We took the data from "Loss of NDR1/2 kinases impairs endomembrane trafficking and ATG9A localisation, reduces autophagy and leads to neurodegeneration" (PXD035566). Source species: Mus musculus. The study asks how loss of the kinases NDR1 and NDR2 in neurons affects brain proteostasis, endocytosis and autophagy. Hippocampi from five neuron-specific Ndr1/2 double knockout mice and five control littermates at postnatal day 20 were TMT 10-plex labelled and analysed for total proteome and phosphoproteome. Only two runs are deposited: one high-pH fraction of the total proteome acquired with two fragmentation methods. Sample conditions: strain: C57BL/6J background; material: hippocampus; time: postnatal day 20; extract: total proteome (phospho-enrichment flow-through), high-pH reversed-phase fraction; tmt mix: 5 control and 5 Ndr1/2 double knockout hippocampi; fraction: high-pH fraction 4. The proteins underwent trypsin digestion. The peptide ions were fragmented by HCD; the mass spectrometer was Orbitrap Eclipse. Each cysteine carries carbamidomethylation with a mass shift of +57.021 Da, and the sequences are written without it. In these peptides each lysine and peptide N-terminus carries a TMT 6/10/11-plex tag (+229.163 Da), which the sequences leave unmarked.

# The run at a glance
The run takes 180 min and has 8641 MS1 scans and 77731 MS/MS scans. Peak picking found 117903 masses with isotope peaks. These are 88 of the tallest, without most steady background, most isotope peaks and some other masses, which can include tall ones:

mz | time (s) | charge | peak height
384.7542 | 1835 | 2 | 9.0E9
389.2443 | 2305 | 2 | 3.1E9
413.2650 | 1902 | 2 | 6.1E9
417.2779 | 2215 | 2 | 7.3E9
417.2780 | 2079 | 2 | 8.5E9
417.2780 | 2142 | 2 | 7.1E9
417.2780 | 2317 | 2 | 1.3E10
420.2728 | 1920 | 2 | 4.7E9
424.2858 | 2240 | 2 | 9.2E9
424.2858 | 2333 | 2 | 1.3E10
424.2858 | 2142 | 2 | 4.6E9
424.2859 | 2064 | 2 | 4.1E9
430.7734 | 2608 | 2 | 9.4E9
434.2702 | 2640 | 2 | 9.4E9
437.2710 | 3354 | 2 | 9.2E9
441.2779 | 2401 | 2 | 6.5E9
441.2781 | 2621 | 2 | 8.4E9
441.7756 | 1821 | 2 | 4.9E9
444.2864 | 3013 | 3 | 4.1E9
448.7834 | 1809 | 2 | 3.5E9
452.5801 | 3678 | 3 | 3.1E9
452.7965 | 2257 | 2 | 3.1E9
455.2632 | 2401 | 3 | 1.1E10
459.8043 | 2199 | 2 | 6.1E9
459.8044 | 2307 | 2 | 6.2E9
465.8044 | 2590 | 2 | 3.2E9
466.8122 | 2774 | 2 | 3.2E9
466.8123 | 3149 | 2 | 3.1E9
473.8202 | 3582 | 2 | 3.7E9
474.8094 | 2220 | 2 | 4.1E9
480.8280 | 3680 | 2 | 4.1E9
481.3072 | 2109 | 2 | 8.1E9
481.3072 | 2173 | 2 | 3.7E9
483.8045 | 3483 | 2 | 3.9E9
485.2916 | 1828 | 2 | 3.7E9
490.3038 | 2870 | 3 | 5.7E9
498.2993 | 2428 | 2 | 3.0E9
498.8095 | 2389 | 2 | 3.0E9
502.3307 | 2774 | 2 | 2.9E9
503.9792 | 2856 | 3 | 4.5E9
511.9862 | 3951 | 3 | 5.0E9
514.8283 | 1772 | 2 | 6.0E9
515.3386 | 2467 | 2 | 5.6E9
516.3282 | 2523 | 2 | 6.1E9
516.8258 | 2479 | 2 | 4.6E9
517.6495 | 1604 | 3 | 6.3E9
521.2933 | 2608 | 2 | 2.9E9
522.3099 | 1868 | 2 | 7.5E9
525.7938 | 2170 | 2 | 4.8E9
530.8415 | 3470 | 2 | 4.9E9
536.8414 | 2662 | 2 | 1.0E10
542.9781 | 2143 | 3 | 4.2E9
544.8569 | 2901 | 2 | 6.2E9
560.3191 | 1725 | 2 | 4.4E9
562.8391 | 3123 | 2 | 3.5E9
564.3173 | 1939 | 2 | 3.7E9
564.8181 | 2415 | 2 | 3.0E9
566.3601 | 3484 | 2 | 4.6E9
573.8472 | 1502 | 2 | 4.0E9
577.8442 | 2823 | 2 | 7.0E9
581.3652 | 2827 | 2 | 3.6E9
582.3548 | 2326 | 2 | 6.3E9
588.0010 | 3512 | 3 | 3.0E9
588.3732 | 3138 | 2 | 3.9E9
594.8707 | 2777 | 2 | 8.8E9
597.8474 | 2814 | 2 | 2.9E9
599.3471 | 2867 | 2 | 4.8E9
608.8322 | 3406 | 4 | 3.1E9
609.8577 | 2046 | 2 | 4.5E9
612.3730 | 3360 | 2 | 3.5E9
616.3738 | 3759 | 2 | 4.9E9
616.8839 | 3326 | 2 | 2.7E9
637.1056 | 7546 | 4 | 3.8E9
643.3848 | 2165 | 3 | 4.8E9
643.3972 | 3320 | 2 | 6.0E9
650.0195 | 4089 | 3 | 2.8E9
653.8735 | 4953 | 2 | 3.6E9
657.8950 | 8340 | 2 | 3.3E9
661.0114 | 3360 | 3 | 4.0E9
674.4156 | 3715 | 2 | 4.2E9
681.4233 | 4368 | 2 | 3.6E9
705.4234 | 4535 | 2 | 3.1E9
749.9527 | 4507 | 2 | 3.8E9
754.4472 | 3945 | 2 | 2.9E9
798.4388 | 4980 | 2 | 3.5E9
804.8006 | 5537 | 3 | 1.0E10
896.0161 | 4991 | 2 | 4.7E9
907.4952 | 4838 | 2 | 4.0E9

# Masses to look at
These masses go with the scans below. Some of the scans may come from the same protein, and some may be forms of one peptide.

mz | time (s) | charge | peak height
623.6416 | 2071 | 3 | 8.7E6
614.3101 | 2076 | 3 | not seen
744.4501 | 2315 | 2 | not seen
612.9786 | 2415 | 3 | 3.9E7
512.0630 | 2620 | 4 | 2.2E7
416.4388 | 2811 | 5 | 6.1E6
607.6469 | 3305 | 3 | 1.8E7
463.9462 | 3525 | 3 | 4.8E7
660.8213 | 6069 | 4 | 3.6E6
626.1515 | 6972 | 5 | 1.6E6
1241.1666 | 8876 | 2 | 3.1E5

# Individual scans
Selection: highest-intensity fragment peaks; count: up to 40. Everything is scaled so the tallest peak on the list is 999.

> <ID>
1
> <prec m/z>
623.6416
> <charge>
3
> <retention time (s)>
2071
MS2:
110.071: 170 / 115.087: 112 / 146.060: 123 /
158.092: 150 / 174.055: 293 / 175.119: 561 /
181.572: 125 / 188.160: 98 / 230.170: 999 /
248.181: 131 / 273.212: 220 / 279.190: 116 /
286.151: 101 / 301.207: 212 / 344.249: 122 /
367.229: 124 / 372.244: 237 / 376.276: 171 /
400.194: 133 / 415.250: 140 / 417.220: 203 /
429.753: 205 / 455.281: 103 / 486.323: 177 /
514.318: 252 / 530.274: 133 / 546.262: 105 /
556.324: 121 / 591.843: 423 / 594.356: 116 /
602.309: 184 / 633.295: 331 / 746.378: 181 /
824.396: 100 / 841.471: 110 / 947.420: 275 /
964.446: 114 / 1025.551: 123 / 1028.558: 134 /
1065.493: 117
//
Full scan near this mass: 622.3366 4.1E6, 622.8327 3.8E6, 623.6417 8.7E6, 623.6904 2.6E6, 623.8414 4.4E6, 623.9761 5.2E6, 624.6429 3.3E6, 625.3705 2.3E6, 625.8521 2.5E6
Likeliest peptide: AAM[+15.9949]RETW[+31.9898]LSENQR
Match probability: 90%
Identified fragments: y1+ (175.119), y3+ (417.220), y4+ (546.262), y5+ (633.295), y6+ (746.378), y7+ (964.446), y8+ (1065.493), b1+ (301.207), b2+ (372.244), y1-NH3+ (158.092), y2-NH3+ (286.151), y3-NH3+ (400.194), y7-NH3+ (947.420), b3-CH4SO+ (455.281), b6-CH4SO+ (841.471), a1+ (273.212), a2+ (344.249), prec-CH4SO+++ (602.309), whole tag (230.170)

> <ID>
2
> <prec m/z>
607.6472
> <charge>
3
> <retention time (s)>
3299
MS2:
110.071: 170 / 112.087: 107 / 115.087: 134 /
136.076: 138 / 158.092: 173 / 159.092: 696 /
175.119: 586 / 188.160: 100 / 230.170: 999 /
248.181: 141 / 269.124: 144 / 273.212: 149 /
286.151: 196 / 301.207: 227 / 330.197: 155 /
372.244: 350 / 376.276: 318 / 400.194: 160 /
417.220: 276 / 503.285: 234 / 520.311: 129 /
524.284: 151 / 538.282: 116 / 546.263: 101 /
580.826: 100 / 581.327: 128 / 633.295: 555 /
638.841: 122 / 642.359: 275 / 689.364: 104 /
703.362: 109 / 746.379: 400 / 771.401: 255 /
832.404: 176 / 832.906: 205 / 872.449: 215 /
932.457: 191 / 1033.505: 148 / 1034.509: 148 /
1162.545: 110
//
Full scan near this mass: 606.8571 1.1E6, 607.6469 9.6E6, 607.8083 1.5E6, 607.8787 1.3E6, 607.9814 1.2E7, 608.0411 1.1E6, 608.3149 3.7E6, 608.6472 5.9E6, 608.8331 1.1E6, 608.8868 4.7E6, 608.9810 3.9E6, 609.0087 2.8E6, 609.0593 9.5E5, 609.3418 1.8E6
Relative to scan 1, this peptide measures about 47.98 Da lighter. Shared peaks include that scan's b1+, b2+, y1+, y3+, y4+, y5+ and y6+.
Likeliest peptide: AAMRETWLSENQR
Match probability: 99%
Identified fragments: y1+ (175.119), y3+ (417.220), y4+ (546.263), y5+ (633.295), y6+ (746.379), y7+ (932.457), y8+ (1033.505), y9+ (1162.545), b1+ (301.207), b2+ (372.244), b3+ (503.285), b4++ (330.197), b7++ (538.282), y1-NH3+ (158.092), y2-NH3+ (286.151), y3-NH3+ (400.194), b4-NH3+ (642.359), b5-NH3+ (771.401), b6-NH3+ (872.449), a1+ (273.212), immonium R-NH3 (112.087), immonium W (159.092), whole tag (230.170), y8+ iso1 (1034.509)

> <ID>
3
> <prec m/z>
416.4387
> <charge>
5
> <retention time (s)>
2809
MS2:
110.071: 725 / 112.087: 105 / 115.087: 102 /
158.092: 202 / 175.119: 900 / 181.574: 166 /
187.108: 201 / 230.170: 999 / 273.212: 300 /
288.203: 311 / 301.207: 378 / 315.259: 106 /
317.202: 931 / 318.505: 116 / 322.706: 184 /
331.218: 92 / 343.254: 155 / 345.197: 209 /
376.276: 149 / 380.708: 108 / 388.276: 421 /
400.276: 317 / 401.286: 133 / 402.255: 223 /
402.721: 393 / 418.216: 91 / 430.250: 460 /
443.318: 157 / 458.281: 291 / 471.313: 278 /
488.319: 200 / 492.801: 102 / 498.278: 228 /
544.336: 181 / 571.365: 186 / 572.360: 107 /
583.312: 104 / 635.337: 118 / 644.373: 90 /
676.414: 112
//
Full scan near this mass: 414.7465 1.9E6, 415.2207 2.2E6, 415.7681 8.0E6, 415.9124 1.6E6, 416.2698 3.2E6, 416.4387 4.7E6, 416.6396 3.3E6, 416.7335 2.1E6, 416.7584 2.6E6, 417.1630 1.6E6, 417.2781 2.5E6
Likeliest peptide: AEHERELALRNELIR
Match probability: 99%
Identified fragments: y1+ (175.119), y2+ (288.203), y3+ (401.286), y5+ (644.373), y8++ (492.801), b1+ (301.207), b2+ (430.250), b8++ (583.312), y1-NH3+ (158.092), b5-NH3++ (418.216), a1+ (273.212), a2+ (402.255), immonium H (110.071), immonium R-NH3 (112.087), whole tag (230.170)

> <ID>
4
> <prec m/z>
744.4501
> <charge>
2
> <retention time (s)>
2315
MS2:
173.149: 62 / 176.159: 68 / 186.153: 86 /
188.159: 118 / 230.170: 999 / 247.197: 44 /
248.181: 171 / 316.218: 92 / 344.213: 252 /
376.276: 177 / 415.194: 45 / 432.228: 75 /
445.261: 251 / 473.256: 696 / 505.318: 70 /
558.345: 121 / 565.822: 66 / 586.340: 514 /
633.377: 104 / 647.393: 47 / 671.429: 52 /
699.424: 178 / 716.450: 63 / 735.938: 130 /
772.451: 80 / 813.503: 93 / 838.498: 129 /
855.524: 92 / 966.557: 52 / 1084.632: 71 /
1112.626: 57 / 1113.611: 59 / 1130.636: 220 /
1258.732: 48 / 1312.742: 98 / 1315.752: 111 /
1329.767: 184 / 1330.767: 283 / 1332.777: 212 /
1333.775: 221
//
Likeliest peptide: NELIRQEK
Match probability: 99%
Identified fragments: y1+ (376.276), y2+ (505.318), y3+ (633.377), b1+ (344.213), b2+ (473.256), b3+ (586.340), b4+ (699.424), b5+ (855.524), b7+ (1112.626), y4-NH3+ (772.451), b5-NH3+ (838.498), b6-NH3+ (966.557), a1+ (316.218), a2+ (445.261), a3+ (558.345), a4+ (671.429), a7+ (1084.632), prec-NH3++ (735.938), whole tag (230.170)

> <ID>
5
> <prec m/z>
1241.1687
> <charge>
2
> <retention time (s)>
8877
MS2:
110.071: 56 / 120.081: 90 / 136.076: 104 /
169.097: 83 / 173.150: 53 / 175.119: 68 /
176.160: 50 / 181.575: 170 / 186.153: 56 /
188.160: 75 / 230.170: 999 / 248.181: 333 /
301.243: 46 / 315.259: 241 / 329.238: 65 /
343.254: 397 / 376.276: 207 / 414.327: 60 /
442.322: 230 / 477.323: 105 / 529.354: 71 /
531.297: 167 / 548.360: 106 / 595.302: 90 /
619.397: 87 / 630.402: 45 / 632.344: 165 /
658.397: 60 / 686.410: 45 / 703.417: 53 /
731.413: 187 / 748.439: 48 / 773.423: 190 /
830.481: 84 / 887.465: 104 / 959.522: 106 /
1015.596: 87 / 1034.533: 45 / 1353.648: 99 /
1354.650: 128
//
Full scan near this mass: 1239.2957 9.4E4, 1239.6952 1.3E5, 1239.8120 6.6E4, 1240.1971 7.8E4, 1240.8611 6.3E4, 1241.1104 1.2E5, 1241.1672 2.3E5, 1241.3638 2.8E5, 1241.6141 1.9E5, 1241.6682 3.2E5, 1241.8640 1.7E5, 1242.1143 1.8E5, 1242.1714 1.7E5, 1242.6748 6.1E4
Likeliest peptide: LVSQ[+0.9840]DNFGFDLPAVEAATK
Match probability: 99%
Identified fragments: y1+ (376.276), y2+ (477.323), y3+ (548.360), y4+ (619.397), y5+ (748.439), y8+ (1015.596), b1+ (343.254), b2+ (442.322), b3+ (529.354), b4+ (658.397), b5+ (773.423), b6+ (887.465), b7+ (1034.533), b10+ (1353.648), y5-NH3+ (731.413), y6-NH3+ (830.481), a1+ (315.259), a2+ (414.327), a4+ (630.402), PA internal (169.097), immonium F (120.081), whole tag (230.170), b10+ iso1 (1354.650)

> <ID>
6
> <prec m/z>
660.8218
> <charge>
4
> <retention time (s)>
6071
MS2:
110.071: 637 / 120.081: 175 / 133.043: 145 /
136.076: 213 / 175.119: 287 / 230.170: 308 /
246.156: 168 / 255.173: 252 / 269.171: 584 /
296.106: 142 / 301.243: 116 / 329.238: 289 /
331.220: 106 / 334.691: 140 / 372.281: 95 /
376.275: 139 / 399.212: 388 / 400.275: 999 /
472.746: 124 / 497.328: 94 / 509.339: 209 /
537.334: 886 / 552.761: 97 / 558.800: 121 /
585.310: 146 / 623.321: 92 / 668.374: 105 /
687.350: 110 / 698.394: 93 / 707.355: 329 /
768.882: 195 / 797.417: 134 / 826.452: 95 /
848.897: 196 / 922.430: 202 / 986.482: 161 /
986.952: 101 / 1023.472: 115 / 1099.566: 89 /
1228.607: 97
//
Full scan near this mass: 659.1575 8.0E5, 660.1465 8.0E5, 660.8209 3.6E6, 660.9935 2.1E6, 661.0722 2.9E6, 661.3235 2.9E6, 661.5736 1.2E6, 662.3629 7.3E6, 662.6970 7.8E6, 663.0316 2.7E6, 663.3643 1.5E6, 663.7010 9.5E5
Likeliest peptide: VAHMEFCYQELCQLAAERR
Match probability: 99%
Identified fragments: y1+ (175.119), y2+ (331.220), y9++ (558.800), y10++ (623.321), y11++ (687.350), y12++ (768.882), y13++ (848.897), y14++ (922.430), y15++ (986.952), b1+ (329.238), b2+ (400.275), b3+ (537.334), b3++ (269.171), b4+ (668.374), b4++ (334.691), b5+ (797.417), b5++ (399.212), b6++ (472.746), b7++ (552.761), y5-NH3+ (585.310), y6-NH3+ (698.394), y7-NH3+ (826.452), y8-NH3+ (986.482), y9-NH3+ (1099.566), y10-NH3+ (1228.607), a1+ (301.243), a2+ (372.281), a3+ (509.339), immonium H (110.071), immonium F (120.081), immonium C(cam) (133.043), immonium Y (136.076), whole tag (230.170)

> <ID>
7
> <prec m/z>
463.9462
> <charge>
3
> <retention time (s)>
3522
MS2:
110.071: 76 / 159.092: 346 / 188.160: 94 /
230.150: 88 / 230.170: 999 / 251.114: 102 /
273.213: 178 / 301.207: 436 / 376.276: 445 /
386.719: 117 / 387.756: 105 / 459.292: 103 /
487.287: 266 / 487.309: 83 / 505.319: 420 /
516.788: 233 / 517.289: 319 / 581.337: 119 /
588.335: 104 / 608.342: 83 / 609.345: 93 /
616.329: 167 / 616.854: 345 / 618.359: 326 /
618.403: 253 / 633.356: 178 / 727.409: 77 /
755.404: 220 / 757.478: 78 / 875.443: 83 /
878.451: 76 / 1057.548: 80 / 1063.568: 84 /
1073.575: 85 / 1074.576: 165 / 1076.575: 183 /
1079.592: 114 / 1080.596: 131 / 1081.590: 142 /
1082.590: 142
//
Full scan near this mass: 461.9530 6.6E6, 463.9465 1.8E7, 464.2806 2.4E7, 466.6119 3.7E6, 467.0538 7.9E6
Likeliest peptide: AWERLEK
Match probability: 99%
Identified fragments: y1+ (376.276), y2+ (505.319), y3+ (618.403), y4++ (387.756), b1+ (301.207), b2+ (487.287), b3+ (616.329), b4++ (386.719), y2-H2O+ (487.309), y4-NH3+ (757.478), b4-NH3+ (755.404), a1+ (273.213), a2+ (459.292), a3+ (588.335), immonium W (159.092), whole tag (230.170)

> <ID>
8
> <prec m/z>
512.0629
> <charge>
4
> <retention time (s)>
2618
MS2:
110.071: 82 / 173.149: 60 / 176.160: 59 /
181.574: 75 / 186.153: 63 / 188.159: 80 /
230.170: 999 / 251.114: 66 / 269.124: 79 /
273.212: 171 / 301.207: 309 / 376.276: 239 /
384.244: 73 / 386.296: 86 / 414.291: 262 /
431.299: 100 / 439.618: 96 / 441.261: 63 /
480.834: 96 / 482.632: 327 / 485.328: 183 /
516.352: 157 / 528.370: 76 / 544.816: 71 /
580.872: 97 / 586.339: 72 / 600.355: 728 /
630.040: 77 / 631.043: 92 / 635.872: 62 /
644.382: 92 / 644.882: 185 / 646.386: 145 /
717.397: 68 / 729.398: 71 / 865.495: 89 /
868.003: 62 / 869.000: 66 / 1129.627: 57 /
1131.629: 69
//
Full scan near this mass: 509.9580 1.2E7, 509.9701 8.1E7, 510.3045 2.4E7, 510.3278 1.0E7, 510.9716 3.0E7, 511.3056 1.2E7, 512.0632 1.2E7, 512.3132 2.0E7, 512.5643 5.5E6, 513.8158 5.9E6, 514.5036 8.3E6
Likeliest peptide: ALADEREAVQKK
Match probability: 99%
Identified fragments: y1+ (376.276), y3++ (431.299), y4++ (480.834), y5++ (516.352), y6++ (580.872), y7+++ (439.618), y8+++ (482.632), b1+ (301.207), b2+ (414.291), b3+ (485.328), b4+ (600.355), b5+ (729.398), a1+ (273.212), a2+ (386.296), whole tag (230.170)

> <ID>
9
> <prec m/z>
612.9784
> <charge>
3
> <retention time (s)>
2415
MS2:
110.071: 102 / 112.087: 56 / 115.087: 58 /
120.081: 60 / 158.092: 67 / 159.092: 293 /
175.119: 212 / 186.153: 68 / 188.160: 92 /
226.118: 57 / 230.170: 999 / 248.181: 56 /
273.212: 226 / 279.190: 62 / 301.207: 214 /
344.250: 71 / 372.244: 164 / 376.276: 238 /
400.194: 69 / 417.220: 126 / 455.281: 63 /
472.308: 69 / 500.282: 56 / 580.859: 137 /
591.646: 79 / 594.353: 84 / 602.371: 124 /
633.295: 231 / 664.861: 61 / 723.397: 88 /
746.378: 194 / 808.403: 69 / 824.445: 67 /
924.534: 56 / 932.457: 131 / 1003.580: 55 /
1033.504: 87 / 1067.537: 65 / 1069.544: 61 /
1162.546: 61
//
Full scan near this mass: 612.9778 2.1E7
Against scan 2, the neutral mass is about 15.99 Da heavier. The peaks in common include scan 2's b2+, y1+, y3+, y5+, y6+, y7+, y8+ and y9+.
Likeliest peptide: AAM[+15.9949]RETWLSENQR
Match probability: 99%
Identified fragments: y1+ (175.119), y3+ (417.220), y5+ (633.295), y6+ (746.378), y7+ (932.457), y8+ (1033.504), y9+ (1162.546), b1+ (301.207), b2+ (372.244), y1-NH3+ (158.092), y3-NH3+ (400.194), b3-CH4SO+ (455.281), a1+ (273.212), a2+ (344.250), prec-CH4SO+++ (591.646), immonium R-NH3 (112.087), immonium W (159.092), whole tag (230.170)

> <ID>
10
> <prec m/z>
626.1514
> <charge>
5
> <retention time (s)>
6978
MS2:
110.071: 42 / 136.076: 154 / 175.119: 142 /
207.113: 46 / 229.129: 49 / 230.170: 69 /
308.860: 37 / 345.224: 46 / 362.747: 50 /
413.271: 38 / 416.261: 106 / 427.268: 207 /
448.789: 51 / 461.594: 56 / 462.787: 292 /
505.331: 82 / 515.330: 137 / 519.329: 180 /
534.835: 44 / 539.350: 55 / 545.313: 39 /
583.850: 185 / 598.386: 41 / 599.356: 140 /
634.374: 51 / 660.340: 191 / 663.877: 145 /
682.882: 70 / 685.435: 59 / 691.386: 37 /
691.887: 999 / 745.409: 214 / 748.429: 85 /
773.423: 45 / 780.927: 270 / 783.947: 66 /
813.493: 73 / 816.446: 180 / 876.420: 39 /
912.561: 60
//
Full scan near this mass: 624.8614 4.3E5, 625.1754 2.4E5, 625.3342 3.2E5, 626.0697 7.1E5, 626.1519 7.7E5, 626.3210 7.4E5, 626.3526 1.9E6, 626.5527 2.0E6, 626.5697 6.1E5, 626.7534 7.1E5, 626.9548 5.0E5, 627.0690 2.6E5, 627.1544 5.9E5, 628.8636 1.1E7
Likeliest peptide: KHEAIETDIAAYEERVQAVVAVAR
Match probability: 99%
Identified fragments: y1+ (175.119), y3+ (345.224), y4+ (416.261), y5+ (515.330), y7+ (685.435), y8+ (813.493), y9+ (912.561), y10++ (534.835), y11++ (599.356), y12++ (663.877), y13++ (745.409), y14++ (780.927), y15++ (816.446), b2++ (362.747), b3++ (427.268), b4++ (462.787), b4+++ (308.860), b5++ (519.329), b6++ (583.850), b7++ (634.374), b8++ (691.887), b8+++ (461.594), b9++ (748.429), b10++ (783.947), y2-NH3+ (229.129), b8-H2O++ (682.882), immonium H (110.071), immonium Y (136.076), whole tag (230.170)

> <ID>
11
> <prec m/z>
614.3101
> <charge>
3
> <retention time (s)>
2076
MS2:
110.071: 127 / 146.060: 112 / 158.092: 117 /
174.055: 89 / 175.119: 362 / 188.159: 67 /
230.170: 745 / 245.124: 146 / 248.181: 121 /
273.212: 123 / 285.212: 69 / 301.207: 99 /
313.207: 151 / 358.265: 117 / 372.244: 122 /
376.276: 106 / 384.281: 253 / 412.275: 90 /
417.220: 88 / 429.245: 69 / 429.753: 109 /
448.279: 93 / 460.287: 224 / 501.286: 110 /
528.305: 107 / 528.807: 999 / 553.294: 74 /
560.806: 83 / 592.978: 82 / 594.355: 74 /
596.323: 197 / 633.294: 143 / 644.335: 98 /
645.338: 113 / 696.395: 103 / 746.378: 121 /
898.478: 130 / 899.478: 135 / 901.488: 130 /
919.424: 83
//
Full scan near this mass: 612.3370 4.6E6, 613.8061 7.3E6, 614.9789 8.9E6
Relative to scan 9, this peptide measures about 4.00 Da heavier. The peaks in common include that scan's b1+, b2+, y1+, y3+, y5+ and y6+.
Likeliest peptide: AAM[+15.9949]RETW[+3.9949]LSENQR
Match probability: 90%
Identified fragments: y1+ (175.119), y3+ (417.220), y5+ (633.294), y6+ (746.378), b1+ (301.207), b2+ (372.244), y1-NH3+ (158.092), y7-NH3+ (919.424), a1+ (273.212), prec-CH4SO+++ (592.978), whole tag (230.170)

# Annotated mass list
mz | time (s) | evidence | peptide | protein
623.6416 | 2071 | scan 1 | AAM[+15.9949]RETW[+31.9898]LSENQR | Sptbn1
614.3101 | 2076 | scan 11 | AAM[+15.9949]RETW[+3.9949]LSENQR | Sptbn1
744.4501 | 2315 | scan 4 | NELIRQEK | Sptbn1
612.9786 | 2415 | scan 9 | AAM[+15.9949]RETWLSENQR | Sptbn1
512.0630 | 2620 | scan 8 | ALADEREAVQKK | Sptbn1
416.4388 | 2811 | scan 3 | AEHERELALRNELIR | Sptbn1
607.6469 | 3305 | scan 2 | AAMRETWLSENQR | Sptbn1
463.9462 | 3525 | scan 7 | AWERLEK | Sptbn1
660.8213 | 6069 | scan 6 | VAHMEFCYQELCQLAAERR | Sptbn1
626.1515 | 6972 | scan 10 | KHEAIETDIAAYEERVQAVVAVAR | Sptbn1
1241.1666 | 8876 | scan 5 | LVSQ[+0.9840]DNFGFDLPAVEAATK | Sptbn1

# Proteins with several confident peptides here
- Scans 1, 2, 3, 4, 5, 6, 7, 8, 9, 10 and 11: 8 peptides of Spectrin beta chain, non-erythrocytic 1 (Sptbn1, Q62261). These scans cover residues 47-58, 395-419, 431-486 and 613-631 of its 2363 residues.